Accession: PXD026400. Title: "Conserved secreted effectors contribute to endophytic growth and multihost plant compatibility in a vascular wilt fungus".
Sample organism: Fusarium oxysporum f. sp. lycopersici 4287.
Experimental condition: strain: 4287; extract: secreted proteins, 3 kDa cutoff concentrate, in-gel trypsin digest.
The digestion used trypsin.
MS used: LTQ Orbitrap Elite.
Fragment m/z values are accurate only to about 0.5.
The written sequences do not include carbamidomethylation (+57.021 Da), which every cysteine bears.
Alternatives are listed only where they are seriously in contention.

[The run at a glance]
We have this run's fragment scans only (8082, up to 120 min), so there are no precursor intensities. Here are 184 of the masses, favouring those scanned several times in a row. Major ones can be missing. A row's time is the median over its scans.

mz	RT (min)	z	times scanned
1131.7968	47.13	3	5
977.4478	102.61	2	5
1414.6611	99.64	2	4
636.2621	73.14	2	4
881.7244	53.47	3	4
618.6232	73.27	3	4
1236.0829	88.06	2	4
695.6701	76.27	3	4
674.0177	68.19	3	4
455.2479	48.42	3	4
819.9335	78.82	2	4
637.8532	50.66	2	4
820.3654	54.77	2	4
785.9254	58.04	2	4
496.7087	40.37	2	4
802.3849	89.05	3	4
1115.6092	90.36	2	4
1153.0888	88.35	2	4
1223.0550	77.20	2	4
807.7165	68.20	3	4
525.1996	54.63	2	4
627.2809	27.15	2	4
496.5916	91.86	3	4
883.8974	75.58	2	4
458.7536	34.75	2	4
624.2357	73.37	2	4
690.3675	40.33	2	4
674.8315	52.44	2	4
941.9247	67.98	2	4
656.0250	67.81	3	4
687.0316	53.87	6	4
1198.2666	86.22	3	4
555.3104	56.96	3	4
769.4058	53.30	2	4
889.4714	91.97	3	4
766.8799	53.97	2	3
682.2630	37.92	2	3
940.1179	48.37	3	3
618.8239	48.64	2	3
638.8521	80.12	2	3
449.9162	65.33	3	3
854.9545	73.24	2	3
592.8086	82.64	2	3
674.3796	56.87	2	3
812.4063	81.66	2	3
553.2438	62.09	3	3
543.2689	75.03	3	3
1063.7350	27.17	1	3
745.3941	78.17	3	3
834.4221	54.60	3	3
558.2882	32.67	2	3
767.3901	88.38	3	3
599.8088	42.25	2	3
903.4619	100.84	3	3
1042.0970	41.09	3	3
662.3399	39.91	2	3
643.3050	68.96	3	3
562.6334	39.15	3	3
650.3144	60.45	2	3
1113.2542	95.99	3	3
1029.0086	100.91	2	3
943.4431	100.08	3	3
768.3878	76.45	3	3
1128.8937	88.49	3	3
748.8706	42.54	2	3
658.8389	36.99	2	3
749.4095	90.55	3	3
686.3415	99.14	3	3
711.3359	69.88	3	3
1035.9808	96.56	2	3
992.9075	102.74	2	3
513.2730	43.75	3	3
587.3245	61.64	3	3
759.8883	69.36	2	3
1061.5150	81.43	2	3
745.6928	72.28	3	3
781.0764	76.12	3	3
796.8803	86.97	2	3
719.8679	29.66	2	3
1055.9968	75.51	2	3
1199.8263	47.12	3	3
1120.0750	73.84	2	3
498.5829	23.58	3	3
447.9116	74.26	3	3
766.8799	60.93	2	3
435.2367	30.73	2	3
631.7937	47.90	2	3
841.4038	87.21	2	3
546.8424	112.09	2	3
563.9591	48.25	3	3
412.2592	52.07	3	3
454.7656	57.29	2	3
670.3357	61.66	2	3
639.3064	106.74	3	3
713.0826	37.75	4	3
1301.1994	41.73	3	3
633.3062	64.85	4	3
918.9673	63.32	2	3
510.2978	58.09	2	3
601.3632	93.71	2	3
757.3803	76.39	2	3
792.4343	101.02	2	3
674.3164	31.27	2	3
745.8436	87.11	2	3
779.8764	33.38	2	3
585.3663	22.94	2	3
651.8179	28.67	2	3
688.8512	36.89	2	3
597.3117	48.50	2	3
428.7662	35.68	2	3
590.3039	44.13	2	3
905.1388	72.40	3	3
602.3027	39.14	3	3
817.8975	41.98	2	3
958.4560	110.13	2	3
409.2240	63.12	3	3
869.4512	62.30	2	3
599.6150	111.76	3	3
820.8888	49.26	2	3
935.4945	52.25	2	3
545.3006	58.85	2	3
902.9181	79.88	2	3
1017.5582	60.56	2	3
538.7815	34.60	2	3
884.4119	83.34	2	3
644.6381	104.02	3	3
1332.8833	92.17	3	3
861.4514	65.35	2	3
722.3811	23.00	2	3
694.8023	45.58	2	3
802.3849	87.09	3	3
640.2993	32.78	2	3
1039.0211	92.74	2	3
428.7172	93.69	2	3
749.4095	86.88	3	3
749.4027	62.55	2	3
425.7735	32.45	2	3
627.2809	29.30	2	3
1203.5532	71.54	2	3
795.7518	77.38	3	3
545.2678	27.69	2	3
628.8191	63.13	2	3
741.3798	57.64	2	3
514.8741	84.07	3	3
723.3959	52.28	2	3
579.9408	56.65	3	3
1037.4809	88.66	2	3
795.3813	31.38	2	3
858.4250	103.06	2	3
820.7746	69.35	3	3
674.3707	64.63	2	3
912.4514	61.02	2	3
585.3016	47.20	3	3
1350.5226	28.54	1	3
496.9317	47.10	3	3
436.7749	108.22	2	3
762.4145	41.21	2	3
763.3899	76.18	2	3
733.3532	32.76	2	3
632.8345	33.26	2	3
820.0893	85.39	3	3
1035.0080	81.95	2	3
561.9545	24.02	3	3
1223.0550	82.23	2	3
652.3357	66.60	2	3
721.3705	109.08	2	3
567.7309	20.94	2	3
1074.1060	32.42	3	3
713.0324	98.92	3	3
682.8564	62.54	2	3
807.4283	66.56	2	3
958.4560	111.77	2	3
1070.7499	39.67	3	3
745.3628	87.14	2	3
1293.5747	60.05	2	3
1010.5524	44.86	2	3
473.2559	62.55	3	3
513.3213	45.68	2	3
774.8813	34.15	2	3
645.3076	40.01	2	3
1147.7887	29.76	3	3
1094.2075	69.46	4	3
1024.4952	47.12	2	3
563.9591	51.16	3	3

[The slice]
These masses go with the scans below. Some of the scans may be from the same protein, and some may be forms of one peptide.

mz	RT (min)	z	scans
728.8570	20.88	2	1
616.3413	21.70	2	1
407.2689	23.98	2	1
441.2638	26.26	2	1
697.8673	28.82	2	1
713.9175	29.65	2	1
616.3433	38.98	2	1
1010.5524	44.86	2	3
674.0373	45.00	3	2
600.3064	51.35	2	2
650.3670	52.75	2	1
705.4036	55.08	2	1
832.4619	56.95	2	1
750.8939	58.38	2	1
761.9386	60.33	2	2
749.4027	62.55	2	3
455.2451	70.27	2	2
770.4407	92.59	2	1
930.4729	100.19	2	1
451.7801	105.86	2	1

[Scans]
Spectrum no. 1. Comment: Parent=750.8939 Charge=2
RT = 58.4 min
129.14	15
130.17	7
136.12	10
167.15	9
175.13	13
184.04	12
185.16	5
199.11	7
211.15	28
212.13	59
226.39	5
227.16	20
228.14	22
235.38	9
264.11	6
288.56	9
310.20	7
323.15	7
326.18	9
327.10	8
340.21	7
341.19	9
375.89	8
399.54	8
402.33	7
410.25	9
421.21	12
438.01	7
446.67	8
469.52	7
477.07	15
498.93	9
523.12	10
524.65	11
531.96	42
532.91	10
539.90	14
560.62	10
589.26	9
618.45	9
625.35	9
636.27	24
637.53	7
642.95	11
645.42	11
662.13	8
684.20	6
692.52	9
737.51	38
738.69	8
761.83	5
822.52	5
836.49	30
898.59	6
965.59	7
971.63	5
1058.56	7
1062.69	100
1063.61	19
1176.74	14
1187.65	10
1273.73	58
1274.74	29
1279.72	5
Peptide candidates: {"VQPNPEVTFSNIR": 0.99}
Protein: Endoglucanase type C (P46237)
Marked peaks: {"175.13": "y1", "211.15": "b2-NH3", "228.14": "b2", "402.33": "y3", "421.21": "b4-H2O", "531.96": "y9²⁺", "618.45": "y5-H2O", "636.27": "y5", "692.52": "y12-H2O²⁺", "737.51": "y6", "738.69": "y6+i", "836.49": "y7", "965.59": "y8", "1062.69": "y9", "1063.61": "y9+i", "1176.74": "y10", "1273.73": "y11", "1274.74": "y11+i"}

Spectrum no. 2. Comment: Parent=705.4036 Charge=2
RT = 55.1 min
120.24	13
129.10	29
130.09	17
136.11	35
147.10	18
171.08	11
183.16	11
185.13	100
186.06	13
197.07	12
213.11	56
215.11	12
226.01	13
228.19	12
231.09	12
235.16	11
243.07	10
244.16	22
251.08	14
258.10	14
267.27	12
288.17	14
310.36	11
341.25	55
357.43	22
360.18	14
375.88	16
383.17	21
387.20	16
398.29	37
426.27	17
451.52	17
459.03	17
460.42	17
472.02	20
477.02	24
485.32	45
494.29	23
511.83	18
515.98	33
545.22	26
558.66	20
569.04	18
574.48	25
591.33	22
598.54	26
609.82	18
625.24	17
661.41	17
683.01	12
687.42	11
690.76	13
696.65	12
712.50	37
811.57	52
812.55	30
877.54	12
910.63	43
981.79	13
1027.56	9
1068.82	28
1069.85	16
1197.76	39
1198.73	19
Peptide candidates: {"VIESAVVNISGPPK": 0.99}
Protein: Endoglucanase type C (P46237)
Marked peaks: {"129.10": "y1-H2O", "147.10": "y1", "185.13": "a2", "213.11": "b2", "244.16": "y2", "341.25": "y3", "398.29": "y4", "485.32": "y5", "598.54": "y6", "696.65": "prec-H2O²⁺", "712.50": "y7", "811.57": "y8", "910.63": "y9", "981.79": "y10", "1068.82": "y11", "1069.85": "y11+i", "1197.76": "y12", "1198.73": "y12+i"}

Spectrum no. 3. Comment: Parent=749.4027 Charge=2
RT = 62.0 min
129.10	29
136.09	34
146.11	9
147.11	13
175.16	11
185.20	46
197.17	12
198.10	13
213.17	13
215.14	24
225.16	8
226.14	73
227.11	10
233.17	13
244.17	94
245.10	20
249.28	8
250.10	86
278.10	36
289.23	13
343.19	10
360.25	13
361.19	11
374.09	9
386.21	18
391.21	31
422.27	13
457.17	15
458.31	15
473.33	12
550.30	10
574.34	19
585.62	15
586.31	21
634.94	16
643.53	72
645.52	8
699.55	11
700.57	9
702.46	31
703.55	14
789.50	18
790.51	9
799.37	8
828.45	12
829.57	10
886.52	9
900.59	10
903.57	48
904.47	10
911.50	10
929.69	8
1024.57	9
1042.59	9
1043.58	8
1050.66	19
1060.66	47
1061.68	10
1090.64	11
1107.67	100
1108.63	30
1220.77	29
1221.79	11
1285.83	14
Peptide candidates: {"LVPQCAELETLPK": 0.99}
Protein: DUF7907 domain-containing protein (FOXG_07845, A0A0J9V255)
Marked peaks: {"129.10": "y1-H2O", "147.11": "y1", "185.20": "a2", "213.17": "b2", "226.14": "y2-H2O", "244.17": "y2", "458.31": "y4", "643.53": "y11²⁺", "900.59": "y8", "911.50": "b8", "1042.59": "y9-H2O", "1060.66": "y9", "1061.68": "y9+i", "1285.83": "y11"}

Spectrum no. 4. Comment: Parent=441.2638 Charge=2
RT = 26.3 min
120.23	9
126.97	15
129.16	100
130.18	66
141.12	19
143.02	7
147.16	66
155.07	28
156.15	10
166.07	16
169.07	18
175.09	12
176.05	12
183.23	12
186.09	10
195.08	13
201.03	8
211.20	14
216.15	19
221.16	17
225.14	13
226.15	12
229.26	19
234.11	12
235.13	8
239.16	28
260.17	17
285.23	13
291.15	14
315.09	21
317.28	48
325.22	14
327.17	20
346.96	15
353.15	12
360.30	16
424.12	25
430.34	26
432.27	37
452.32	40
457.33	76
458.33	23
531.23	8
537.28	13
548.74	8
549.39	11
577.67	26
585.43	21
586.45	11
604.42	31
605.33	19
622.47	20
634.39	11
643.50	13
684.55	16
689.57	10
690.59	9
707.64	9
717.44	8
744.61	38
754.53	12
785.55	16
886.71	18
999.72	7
Peptide candidates: {"HTNVLGLK": 0.99}
Protein: FAD-binding PCMH-type domain-containing protein (FOXG_13243, A0A0J9VUG9)
Marked peaks: {"129.16": "y1-H2O", "147.16": "y1", "211.20": "a2", "221.16": "b2-H2O", "239.16": "b2", "260.17": "y2", "317.28": "y3", "325.22": "a3", "353.15": "b3", "430.34": "y4", "432.27": "prec-H2O²⁺", "452.32": "b4", "604.42": "b6-H2O", "622.47": "b6", "643.50": "y6", "717.44": "b7-H2O", "744.61": "y7"}

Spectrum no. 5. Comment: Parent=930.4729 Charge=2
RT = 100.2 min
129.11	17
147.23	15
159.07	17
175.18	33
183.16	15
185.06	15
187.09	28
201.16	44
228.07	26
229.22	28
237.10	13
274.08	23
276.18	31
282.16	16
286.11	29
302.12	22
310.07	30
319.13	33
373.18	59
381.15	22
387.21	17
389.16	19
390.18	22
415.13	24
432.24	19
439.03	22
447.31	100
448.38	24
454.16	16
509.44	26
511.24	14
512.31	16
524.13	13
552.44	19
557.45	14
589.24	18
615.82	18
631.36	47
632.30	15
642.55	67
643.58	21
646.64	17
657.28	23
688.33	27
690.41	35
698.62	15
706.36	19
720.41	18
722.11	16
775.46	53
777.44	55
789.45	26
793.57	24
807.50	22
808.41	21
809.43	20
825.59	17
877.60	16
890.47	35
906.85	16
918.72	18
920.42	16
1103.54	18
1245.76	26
Peptide candidates: {"DIGEVTGGNVEFPIIGDK": 0.99}
Protein: Peroxidase (FOXG_15430, A0A0J9WU90)
Marked peaks: {"129.11": "y1-H2O", "147.23": "y1", "201.16": "a2", "229.22": "b2", "286.11": "b3", "302.12": "y3-NH3", "319.13": "y3", "387.21": "a4", "415.13": "b4", "432.24": "y4", "509.44": "y9²⁺", "642.55": "y6", "643.58": "y6+i", "789.45": "y7", "1245.76": "y12"}

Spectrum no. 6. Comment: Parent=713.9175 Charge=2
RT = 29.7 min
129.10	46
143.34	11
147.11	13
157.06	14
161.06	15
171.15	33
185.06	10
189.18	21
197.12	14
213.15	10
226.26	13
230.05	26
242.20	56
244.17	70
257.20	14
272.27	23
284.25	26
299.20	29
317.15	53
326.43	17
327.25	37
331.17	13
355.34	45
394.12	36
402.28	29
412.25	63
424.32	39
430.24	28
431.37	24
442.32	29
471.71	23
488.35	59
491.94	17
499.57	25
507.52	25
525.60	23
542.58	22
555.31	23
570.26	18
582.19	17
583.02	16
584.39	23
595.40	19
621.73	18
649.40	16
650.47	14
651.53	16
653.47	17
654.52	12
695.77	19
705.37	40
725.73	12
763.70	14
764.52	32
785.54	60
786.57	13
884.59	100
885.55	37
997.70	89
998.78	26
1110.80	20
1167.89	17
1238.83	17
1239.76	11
Peptide candidates: {"STAGLLVNTKPTPK": 0.99}
Protein: FAD dependent oxidoreductase domain-containing protein (FRV6_12106, A0A2H3U1G1)
Marked peaks: {"129.10": "y1-H2O", "147.11": "y1", "161.06": "a2", "171.15": "b2-H2O", "189.18": "b2", "226.26": "y2-H2O", "242.20": "b3-H2O", "244.17": "y2", "299.20": "b4-H2O", "317.15": "b4", "327.25": "y3-H2O", "402.28": "a5", "412.25": "b5-H2O", "424.32": "y4-H2O", "430.24": "b5", "442.32": "y4", "499.57": "y9²⁺", "584.39": "y11²⁺", "653.47": "y6-H2O", "705.37": "prec-H2O²⁺", "785.54": "y7", "786.57": "y7+i", "884.59": "y8", "885.55": "y8+i", "997.70": "y9", "998.78": "y9+i", "1110.80": "y10", "1167.89": "y11", "1238.83": "y12", "1239.76": "y12+i"}

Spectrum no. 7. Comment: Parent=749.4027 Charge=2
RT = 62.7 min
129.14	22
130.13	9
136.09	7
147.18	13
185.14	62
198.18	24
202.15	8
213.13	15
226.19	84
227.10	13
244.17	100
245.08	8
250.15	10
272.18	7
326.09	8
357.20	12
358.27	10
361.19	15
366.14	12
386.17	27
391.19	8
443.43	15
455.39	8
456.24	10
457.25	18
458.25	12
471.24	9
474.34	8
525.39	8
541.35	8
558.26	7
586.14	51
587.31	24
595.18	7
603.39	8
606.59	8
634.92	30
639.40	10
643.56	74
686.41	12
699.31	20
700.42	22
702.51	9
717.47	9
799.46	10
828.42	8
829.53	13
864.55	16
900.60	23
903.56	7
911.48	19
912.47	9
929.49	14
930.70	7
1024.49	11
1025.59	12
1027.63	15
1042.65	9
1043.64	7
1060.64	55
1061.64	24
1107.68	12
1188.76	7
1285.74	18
Same precursor as scan 3. Recurring here: that scan's b2, b8, y1, y2, y8, y9, y11 and y11²⁺.
Peptide candidates: {"LVPQCAELETLPK": 0.99}
Protein: DUF7907 domain-containing protein (FOXG_07845, A0A0J9V255)
Marked peaks: {"129.14": "y1-H2O", "147.18": "y1", "185.14": "a2", "213.13": "b2", "226.19": "y2-H2O", "244.17": "y2", "357.20": "y3", "587.31": "y5", "643.56": "y11²⁺", "700.42": "y6", "829.53": "y7", "900.60": "y8", "911.48": "b8", "912.47": "b8+i", "1060.64": "y9", "1061.64": "y9+i", "1188.76": "y10", "1285.74": "y11"}

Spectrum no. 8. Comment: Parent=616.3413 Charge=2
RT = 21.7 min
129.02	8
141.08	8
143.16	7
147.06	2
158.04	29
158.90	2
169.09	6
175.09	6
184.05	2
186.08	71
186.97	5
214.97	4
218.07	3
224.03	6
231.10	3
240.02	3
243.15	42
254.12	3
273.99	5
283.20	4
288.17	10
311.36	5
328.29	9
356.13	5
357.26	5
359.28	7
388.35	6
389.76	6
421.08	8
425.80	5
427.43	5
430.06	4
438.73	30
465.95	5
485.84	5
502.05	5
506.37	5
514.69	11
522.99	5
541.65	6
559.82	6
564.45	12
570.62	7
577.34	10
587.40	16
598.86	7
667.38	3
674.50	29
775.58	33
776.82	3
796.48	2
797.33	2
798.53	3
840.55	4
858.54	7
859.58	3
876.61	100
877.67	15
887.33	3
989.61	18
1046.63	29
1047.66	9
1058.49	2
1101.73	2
Peptide candidates: {"NAGITTSGNKLR": 0.99}
Protein: Endoglucanase type C (P46237)
Marked peaks: {"158.04": "a2 or y1-NH3", "169.09": "b2-NH3", "175.09": "y1", "186.08": "b2", "243.15": "b3", "288.17": "y2", "328.29": "a4", "356.13": "b4", "388.35": "y7²⁺", "438.73": "y8²⁺", "587.40": "y5", "674.50": "y6", "775.58": "y7", "858.54": "y8-H2O", "876.61": "y8", "877.67": "y8+i", "989.61": "y9", "1046.63": "y10", "1047.66": "y10+i"}

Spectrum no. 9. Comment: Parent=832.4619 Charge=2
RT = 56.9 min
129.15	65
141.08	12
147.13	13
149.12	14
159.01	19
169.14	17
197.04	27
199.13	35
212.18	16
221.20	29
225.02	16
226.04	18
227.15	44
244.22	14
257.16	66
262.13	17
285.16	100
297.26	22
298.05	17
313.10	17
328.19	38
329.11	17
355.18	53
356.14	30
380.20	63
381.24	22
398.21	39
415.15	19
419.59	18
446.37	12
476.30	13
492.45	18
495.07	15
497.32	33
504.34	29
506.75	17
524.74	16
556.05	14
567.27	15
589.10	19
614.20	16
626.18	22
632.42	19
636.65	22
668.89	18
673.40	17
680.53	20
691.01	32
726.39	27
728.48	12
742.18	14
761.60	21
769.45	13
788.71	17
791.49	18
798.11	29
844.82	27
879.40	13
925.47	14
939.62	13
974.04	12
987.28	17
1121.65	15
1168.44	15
Peptide candidates: {"HFIVIEQAHLTIDK": 0.99}
Protein: DUF7907 domain-containing protein (FOXG_07845, A0A0J9V255)
Marked peaks: {"129.15": "y1-H2O", "147.13": "y1", "244.22": "y2-H2O", "257.16": "a2", "262.13": "y2", "285.16": "b2", "380.20": "b3-H2O", "381.24": "b3-H2O+i", "398.21": "b3", "476.30": "y4", "497.32": "b4", "726.39": "y6", "925.47": "y8"}

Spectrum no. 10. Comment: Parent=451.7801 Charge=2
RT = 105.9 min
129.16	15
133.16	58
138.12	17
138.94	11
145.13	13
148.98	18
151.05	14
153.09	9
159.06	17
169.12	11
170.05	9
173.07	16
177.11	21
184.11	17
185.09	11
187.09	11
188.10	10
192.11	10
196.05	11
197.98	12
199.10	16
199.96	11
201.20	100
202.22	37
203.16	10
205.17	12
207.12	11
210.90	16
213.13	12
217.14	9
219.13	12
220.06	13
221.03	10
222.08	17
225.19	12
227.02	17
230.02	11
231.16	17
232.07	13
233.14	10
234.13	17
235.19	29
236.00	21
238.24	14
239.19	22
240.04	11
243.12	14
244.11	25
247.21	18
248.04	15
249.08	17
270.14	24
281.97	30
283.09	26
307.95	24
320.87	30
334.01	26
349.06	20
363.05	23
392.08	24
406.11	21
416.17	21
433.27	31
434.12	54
Peptide candidates: unknown

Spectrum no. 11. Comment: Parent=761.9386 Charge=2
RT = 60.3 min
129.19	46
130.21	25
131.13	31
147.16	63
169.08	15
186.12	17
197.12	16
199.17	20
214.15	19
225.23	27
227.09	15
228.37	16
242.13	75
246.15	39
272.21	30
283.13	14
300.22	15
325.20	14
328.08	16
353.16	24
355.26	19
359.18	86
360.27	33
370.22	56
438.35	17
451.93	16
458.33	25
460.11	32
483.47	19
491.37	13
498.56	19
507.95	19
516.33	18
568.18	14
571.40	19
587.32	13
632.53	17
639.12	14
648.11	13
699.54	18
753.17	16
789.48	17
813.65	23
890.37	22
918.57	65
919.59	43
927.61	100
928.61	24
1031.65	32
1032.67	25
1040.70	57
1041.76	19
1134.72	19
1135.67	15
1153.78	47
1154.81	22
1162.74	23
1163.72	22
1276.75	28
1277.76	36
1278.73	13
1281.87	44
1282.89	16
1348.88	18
Peptide candidates: {"LQQLINNQLVSPR": 0.99}
Protein: Endoglucanase type C (P46237)
Marked peaks: {"214.15": "a2", "225.23": "b2-NH3", "242.13": "b2", "272.21": "y2", "353.16": "b3-NH3", "359.18": "y3", "370.22": "b3", "458.33": "y4", "483.47": "b4", "571.40": "y5", "699.54": "y6", "753.17": "prec-H2O²⁺", "813.65": "y7", "927.61": "y8", "928.61": "y8+i", "1040.70": "y9", "1041.76": "y9+i", "1153.78": "y10", "1154.81": "y10+i", "1281.87": "y11", "1282.89": "y11+i", "1348.88": "b12"}

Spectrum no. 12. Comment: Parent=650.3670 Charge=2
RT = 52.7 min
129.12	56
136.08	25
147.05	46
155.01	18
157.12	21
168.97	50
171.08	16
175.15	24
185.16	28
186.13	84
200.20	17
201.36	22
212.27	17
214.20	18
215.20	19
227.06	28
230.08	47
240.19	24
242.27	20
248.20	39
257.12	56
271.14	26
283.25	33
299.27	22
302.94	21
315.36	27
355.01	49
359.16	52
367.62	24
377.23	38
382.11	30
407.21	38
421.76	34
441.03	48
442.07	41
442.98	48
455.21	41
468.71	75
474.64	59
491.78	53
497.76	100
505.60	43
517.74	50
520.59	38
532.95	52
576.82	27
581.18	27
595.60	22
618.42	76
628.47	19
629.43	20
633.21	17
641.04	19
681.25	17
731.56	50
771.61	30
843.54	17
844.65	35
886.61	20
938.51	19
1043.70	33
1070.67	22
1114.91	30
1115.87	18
Peptide candidates: {"GQAAQLLLQETK": 0.99}
Protein: 3-phytase (FOXG_19847, A0A0J9V952)
Marked peaks: {"129.12": "y1-H2O", "147.05": "y1", "186.13": "b2", "240.19": "b3-NH3", "248.20": "y2", "257.12": "b3", "377.23": "y3", "618.42": "y5", "731.56": "y6", "844.65": "y7", "1043.70": "y9"}

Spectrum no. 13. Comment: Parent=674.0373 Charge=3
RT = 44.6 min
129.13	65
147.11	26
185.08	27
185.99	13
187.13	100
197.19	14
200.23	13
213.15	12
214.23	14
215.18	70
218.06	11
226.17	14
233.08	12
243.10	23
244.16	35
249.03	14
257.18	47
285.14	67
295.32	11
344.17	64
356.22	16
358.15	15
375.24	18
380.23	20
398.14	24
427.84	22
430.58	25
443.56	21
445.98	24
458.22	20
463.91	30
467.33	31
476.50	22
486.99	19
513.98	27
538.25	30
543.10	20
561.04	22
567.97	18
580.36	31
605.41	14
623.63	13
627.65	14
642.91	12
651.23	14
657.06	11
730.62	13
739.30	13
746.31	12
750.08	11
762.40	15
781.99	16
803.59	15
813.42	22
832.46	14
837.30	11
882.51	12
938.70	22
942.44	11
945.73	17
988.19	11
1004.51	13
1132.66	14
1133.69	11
Against scan 9, this peptide measures about 356.18 Da heavier. The peaks in common include that scan's b2, b3 and y1. Moved by the same mass: that scan's y4 to 832.46 (y7 here).
Peptide candidates: {"HFIVIEQAHLTIDKNNK": 0.99}
Protein: DUF7907 domain-containing protein (FOXG_07845, A0A0J9V255)
Marked peaks: {"129.13": "y1-H2O", "147.11": "y1", "243.10": "y2-H2O", "244.16": "y2-NH3", "257.18": "a2", "285.14": "b2", "358.15": "y3-NH3", "375.24": "y3", "380.23": "b3-H2O", "398.14": "b3", "538.25": "b9²⁺", "739.30": "b6", "762.40": "y13²⁺", "832.46": "y7", "938.70": "b8", "942.44": "y16²⁺", "945.73": "y8"}

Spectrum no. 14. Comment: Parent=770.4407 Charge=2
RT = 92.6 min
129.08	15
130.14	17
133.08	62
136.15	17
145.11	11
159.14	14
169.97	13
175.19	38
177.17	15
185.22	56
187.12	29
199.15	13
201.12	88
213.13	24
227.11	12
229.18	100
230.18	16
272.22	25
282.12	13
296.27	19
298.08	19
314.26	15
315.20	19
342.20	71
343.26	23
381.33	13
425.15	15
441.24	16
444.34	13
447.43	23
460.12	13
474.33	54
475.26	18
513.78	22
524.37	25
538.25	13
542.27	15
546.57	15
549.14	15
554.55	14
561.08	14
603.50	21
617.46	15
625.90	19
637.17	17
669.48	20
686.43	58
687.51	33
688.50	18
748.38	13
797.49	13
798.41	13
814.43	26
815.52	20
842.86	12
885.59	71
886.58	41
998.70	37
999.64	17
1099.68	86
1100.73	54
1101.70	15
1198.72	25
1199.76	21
Peptide candidates: {"DILVTIAQPDSIVR": 0.99}
Protein: 3-phytase (FOXG_19847, A0A0J9V952)
Marked peaks: {"175.19": "y1", "201.12": "a2", "229.18": "b2", "314.26": "a3", "342.20": "b3", "441.24": "b4", "474.33": "y4", "475.26": "y4+i", "524.37": "b5-H2O", "542.27": "b5", "686.43": "y6", "687.51": "y6+i", "797.49": "y7-NH3", "814.43": "y7", "885.59": "y8", "886.58": "y8+i", "998.70": "y9", "999.64": "y9+i", "1099.68": "y10", "1100.73": "y10+i", "1198.72": "y11", "1199.76": "y11+i"}

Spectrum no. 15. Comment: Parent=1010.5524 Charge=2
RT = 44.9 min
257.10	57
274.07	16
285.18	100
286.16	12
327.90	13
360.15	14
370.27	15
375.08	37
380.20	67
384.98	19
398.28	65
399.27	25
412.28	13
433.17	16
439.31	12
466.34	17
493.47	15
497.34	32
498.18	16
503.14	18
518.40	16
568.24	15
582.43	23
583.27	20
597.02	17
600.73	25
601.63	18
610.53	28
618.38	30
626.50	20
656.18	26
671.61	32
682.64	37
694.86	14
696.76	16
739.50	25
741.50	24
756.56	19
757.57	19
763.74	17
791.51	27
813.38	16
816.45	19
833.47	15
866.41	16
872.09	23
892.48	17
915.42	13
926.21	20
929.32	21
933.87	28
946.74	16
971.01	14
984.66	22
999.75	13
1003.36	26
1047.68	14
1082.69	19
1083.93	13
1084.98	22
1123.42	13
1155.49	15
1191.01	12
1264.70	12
Same neutral mass as scan 13, at another charge and at about the same time. Recurring here: scan 13's b2, b3, b6 and y3.
Peptide candidates: {"HFIVIEQAHLTIDKNNK": 0.99}
Protein: DUF7907 domain-containing protein (FOXG_07845, A0A0J9V255)
Marked peaks: {"257.10": "a2", "285.18": "b2", "370.27": "a3", "375.08": "y3", "380.20": "b3-H2O", "398.28": "b3", "399.27": "b3+i", "497.34": "b4", "582.43": "a5", "610.53": "b5", "618.38": "y5", "739.50": "b6", "1082.69": "y9", "1264.70": "y11-NH3"}

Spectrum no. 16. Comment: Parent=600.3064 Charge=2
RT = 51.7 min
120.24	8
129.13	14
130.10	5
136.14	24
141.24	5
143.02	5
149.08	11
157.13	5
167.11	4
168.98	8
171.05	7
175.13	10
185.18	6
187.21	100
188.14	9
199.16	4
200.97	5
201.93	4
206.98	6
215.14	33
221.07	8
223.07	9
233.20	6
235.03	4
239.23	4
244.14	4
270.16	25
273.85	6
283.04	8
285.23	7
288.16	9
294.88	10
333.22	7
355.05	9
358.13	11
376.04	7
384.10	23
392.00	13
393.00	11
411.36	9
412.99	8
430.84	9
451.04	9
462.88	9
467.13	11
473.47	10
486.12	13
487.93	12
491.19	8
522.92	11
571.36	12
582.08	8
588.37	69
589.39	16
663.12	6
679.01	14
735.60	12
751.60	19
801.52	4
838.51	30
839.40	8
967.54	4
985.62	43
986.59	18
Peptide candidates: {"TIFSYPASTGR": 0.99}
Protein: Peroxidase (FOXG_15430, A0A0J9WU90)
Marked peaks: {"120.24": "Imm-F", "136.14": "Imm-Y", "157.13": "y1-H2O", "175.13": "y1", "187.21": "a2", "215.14": "b2", "294.88": "y6²⁺", "333.22": "y3", "491.19": "y5", "571.36": "y6-NH3", "588.37": "y6", "589.39": "y6+i", "751.60": "y7", "838.51": "y8", "839.40": "y8+i", "967.54": "y9-H2O", "985.62": "y9", "986.59": "y9+i"}

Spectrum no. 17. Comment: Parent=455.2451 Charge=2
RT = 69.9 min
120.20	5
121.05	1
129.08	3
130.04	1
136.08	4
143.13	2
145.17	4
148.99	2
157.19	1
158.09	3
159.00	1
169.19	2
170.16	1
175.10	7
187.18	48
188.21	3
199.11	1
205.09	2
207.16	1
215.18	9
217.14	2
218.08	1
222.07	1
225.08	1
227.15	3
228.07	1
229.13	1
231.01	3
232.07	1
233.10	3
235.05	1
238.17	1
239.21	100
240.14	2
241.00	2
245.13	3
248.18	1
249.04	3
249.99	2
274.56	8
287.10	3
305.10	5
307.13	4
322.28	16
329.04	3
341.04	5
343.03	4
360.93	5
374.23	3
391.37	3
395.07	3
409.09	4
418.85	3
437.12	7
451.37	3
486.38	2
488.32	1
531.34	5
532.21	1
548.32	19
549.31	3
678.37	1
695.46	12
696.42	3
Peptide candidates: {"TLFPEFR": 0.98}
Protein: Peroxidase (FOXG_15430, A0A0J9WU90)
Marked peaks: {"120.20": "Imm-F", "158.09": "y1-NH3", "175.10": "y1", "187.18": "a2", "215.18": "b2", "274.56": "y4²⁺", "322.28": "y2", "451.37": "y3", "531.34": "y4-NH3", "532.21": "y4-NH3+i", "548.32": "y4", "549.31": "y4+i", "695.46": "y5", "696.42": "y5+i"}

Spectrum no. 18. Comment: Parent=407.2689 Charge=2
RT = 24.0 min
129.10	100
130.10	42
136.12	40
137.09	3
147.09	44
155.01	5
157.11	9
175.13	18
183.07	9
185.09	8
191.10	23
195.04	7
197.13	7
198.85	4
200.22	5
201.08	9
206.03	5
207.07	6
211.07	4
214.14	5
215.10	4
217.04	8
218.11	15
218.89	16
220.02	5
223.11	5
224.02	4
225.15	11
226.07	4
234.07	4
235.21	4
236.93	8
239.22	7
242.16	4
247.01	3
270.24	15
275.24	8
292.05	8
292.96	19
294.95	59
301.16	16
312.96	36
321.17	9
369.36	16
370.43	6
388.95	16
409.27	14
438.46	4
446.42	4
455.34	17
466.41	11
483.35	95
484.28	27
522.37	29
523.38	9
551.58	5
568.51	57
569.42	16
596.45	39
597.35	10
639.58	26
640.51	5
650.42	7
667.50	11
Peptide candidates: {"RLVNLAK": 0.70}
Protein: AB hydrolase-1 domain-containing protein (FOXG_03848, A0A0J9ULE7), if the peptide is right
Marked peaks: {"129.10": "a1 or y1-H2O", "147.09": "y1", "200.22": "y2-H2O", "218.11": "y2", "270.24": "b2", "369.36": "b3", "370.43": "b3+i", "455.34": "a4", "466.41": "b4-NH3", "483.35": "b4", "484.28": "b4+i", "596.45": "b5", "597.35": "b5+i", "650.42": "b6-NH3", "667.50": "b6"}

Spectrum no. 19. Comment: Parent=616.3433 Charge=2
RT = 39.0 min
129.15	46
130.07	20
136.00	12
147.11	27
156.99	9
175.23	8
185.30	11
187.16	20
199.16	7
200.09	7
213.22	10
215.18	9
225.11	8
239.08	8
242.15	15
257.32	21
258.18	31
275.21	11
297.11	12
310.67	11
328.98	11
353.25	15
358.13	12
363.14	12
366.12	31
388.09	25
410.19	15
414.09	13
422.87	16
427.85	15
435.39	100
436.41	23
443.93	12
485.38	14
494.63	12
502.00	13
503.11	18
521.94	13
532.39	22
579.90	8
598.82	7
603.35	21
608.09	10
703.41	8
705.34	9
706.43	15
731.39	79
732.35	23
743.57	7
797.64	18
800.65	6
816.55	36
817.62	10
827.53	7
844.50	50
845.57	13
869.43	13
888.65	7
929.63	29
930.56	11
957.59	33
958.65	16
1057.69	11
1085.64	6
Peptide candidates: {"RYDPAQILQK": 0.99}
Protein: FAD-binding PCMH-type domain-containing protein (FOXG_13243, A0A0J9VUG9)
Marked peaks: {"129.15": "a1", "136.00": "Imm-Y", "147.11": "y1", "257.32": "y2-H2O", "258.18": "y2-NH3", "275.21": "y2", "366.12": "b6²⁺", "388.09": "y3", "435.39": "b3", "436.41": "b3+i", "532.39": "b4", "603.35": "b5", "703.41": "a6", "731.39": "b6", "732.35": "b6+i", "797.64": "y7", "827.53": "b7-NH3", "844.50": "b7", "845.57": "b7+i", "957.59": "b8", "958.65": "b8+i", "1057.69": "y9-H2O or a9", "1085.64": "b9"}

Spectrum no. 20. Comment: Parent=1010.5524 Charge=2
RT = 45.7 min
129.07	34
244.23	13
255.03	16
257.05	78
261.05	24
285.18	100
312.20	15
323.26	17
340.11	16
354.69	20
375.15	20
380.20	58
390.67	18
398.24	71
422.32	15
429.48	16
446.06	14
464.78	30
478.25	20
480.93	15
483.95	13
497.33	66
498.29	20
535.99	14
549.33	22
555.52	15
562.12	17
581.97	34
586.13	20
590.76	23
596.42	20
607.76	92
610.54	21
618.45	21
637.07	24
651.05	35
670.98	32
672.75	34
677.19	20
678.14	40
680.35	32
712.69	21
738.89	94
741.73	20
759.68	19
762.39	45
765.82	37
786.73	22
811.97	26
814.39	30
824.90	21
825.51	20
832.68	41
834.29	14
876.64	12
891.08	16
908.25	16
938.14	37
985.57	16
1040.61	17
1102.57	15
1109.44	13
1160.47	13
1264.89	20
The same precursor as scan 15. Shared peaks include scan 15's b2, b3, b4, b5, y3 and y5.
Peptide candidates: {"HFIVIEQAHLTIDKNNK": 0.99}
Protein: DUF7907 domain-containing protein (FOXG_07845, A0A0J9V255)
Marked peaks: {"129.07": "y1-H2O", "244.23": "y2-NH3", "257.05": "a2", "261.05": "y2", "285.18": "b2", "375.15": "y3", "380.20": "b3-H2O", "398.24": "b3", "497.33": "b4", "498.29": "b4+i", "610.54": "b5", "618.45": "y5", "759.68": "b13²⁺", "762.39": "y13²⁺", "811.97": "y14²⁺", "832.68": "y7"}

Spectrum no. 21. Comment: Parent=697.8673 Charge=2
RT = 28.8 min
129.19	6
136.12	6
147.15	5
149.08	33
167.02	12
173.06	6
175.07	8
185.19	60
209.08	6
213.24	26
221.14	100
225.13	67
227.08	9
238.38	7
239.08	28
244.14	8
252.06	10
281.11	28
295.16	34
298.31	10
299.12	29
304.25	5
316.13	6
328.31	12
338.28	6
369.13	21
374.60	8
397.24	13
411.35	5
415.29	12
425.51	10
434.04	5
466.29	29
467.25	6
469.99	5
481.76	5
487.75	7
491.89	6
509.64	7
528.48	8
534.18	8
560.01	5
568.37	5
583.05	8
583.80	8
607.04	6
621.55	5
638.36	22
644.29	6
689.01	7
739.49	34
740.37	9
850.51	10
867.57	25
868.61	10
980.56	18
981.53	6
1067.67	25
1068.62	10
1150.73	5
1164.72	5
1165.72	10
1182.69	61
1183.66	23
Peptide candidates: {"VIDSLQTGDKYR": 0.99}
Protein: Peroxidase (FOXG_15430, A0A0J9WU90)
Marked peaks: {"136.12": "Imm-Y", "175.07": "y1", "185.19": "a2", "213.24": "b2", "328.31": "b3", "338.28": "y2", "397.24": "b4-H2O", "415.29": "b4", "425.51": "y7-H2O²⁺", "466.29": "y3", "467.25": "y3+i", "528.48": "b5", "638.36": "y5", "689.01": "prec-H2O²⁺", "739.49": "y6", "740.37": "y6+i", "850.51": "y7-NH3", "867.57": "y7", "868.61": "y7+i", "980.56": "y8", "981.53": "y8+i", "1067.67": "y9", "1068.62": "y9+i", "1164.72": "y10-H2O", "1165.72": "y10-NH3", "1182.69": "y10", "1183.66": "y10+i"}

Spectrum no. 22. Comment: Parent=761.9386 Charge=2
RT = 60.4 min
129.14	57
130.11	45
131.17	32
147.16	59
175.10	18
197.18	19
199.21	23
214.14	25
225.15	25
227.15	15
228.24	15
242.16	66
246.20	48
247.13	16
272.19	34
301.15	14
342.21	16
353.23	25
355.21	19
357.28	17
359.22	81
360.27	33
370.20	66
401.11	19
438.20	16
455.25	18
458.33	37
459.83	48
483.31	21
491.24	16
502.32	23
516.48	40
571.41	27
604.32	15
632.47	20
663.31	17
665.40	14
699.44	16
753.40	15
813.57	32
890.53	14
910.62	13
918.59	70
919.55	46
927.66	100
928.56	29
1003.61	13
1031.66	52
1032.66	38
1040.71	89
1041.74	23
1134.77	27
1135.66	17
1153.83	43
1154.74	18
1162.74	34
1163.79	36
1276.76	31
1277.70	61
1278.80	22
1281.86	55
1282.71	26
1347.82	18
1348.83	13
Same precursor as scan 11 and at about the same time. The peaks in common include scan 11's y4, y5, y6, y7, y8, y9, y10 and y11.
Peptide candidates: {"LQQLINNQLVSPR": 0.99}
Protein: Endoglucanase type C (P46237)
Marked peaks: {"175.10": "y1", "214.14": "a2", "225.15": "b2-NH3", "242.16": "b2", "272.19": "y2", "342.21": "a3 or y3-NH3", "353.23": "b3-NH3", "359.22": "y3", "370.20": "b3", "455.25": "a4 or y8-H2O²⁺", "458.33": "y4", "483.31": "b4", "571.41": "y5", "699.44": "y6", "813.57": "y7", "910.62": "y8-NH3", "927.66": "y8", "928.56": "y8+i", "1040.71": "y9", "1041.74": "y9+i", "1153.83": "y10", "1154.74": "y10+i", "1281.86": "y11", "1282.71": "y11+i"}

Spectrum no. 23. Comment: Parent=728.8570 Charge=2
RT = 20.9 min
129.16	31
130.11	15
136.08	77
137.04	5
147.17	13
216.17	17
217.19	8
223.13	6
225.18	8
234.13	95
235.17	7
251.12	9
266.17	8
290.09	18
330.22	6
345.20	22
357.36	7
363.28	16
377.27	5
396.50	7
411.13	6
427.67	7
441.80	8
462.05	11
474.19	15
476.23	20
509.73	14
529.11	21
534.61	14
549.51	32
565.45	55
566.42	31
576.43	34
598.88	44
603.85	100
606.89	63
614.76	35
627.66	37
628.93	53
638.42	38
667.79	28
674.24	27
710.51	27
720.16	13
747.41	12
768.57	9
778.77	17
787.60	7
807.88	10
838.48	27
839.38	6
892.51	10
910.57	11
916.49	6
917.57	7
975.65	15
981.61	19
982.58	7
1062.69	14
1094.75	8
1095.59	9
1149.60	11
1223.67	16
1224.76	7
Peptide candidates: {"GSYSSHKYALESK": 0.99}
Protein: DUF7907 domain-containing protein (FOXG_07845, A0A0J9V255)
Marked peaks: {"129.16": "y1-H2O", "136.08": "Imm-Y", "147.17": "y1", "216.17": "y2-H2O", "234.13": "y2", "290.09": "b3-H2O", "345.20": "y3-H2O", "363.28": "y3", "377.27": "b4-H2O", "476.23": "y4", "710.51": "y6", "720.16": "prec-H2O²⁺", "747.41": "b7", "838.48": "y7", "839.38": "y7+i", "975.65": "y8", "1062.69": "y9", "1149.60": "y10", "1223.67": "b11", "1224.76": "b11+i"}

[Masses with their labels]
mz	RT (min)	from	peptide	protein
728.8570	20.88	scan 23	GSYSSHKYALESK	DUF7907 domain-containing protein (A0A0J9V255)
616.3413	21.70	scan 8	NAGITTSGNKLR	Endoglucanase type C (P46237)
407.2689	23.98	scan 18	RLVNLAK (uncertain)	AB hydrolase-1 domain-containing protein (A0A0J9ULE7), if the peptide is right
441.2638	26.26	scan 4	HTNVLGLK	FAD-binding PCMH-type domain-containing protein (A0A0J9VUG9)
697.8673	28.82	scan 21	VIDSLQTGDKYR	Peroxidase (A0A0J9WU90)
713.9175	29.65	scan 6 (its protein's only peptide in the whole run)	STAGLLVNTKPTPK	FAD dependent oxidoreductase domain-containing protein (A0A2H3U1G1) (rests on one peptide)
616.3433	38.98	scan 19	RYDPAQILQK	FAD-binding PCMH-type domain-containing protein (A0A0J9VUG9)
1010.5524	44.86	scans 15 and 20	HFIVIEQAHLTIDKNNK	DUF7907 domain-containing protein (A0A0J9V255)
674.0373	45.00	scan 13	HFIVIEQAHLTIDKNNK	DUF7907 domain-containing protein (A0A0J9V255)
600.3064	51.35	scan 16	TIFSYPASTGR	Peroxidase (A0A0J9WU90)
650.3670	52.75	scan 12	GQAAQLLLQETK	3-phytase (A0A0J9V952)
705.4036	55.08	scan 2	VIESAVVNISGPPK	Endoglucanase type C (P46237)
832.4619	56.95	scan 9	HFIVIEQAHLTIDK	DUF7907 domain-containing protein (A0A0J9V255)
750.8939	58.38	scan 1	VQPNPEVTFSNIR	Endoglucanase type C (P46237)
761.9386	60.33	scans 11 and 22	LQQLINNQLVSPR	Endoglucanase type C (P46237)
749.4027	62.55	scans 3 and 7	LVPQCAELETLPK	DUF7907 domain-containing protein (A0A0J9V255)
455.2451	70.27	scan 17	TLFPEFR	Peroxidase (A0A0J9WU90)
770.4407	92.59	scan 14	DILVTIAQPDSIVR	3-phytase (A0A0J9V952)
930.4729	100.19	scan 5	DIGEVTGGNVEFPIIGDK	Peroxidase (A0A0J9WU90)
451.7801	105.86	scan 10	unknown	-

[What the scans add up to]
- Scans 1, 2, 8, 11 and 22: 4 peptides of Endoglucanase type C (P46237). These scans cover residues 100-124, 311-324 and 396-408 of its 429 residues.
- Scans 3, 7, 9, 13, 15, 20 and 23: 4 peptides of DUF7907 domain-containing protein (FOXG_07845, A0A0J9V255). These scans cover residues 167-183 and 197-222 of its 237 residues.
- Scans 4 and 19: 2 peptides of FAD-binding PCMH-type domain-containing protein (FOXG_13243, A0A0J9VUG9). These scans cover residues 380-387 and 464-473 of its 480 residues.
- Scans 5, 16, 17 and 21: 4 peptides of Peroxidase (FOXG_15430, A0A0J9WU90). These scans cover residues 87-104, 146-156, 164-175 and 201-207 of its 227 residues.
- Scans 12 and 14: 2 peptides of 3-phytase (FOXG_19847, A0A0J9V952). These scans cover residues 117-130 and 172-183 of its 768 residues.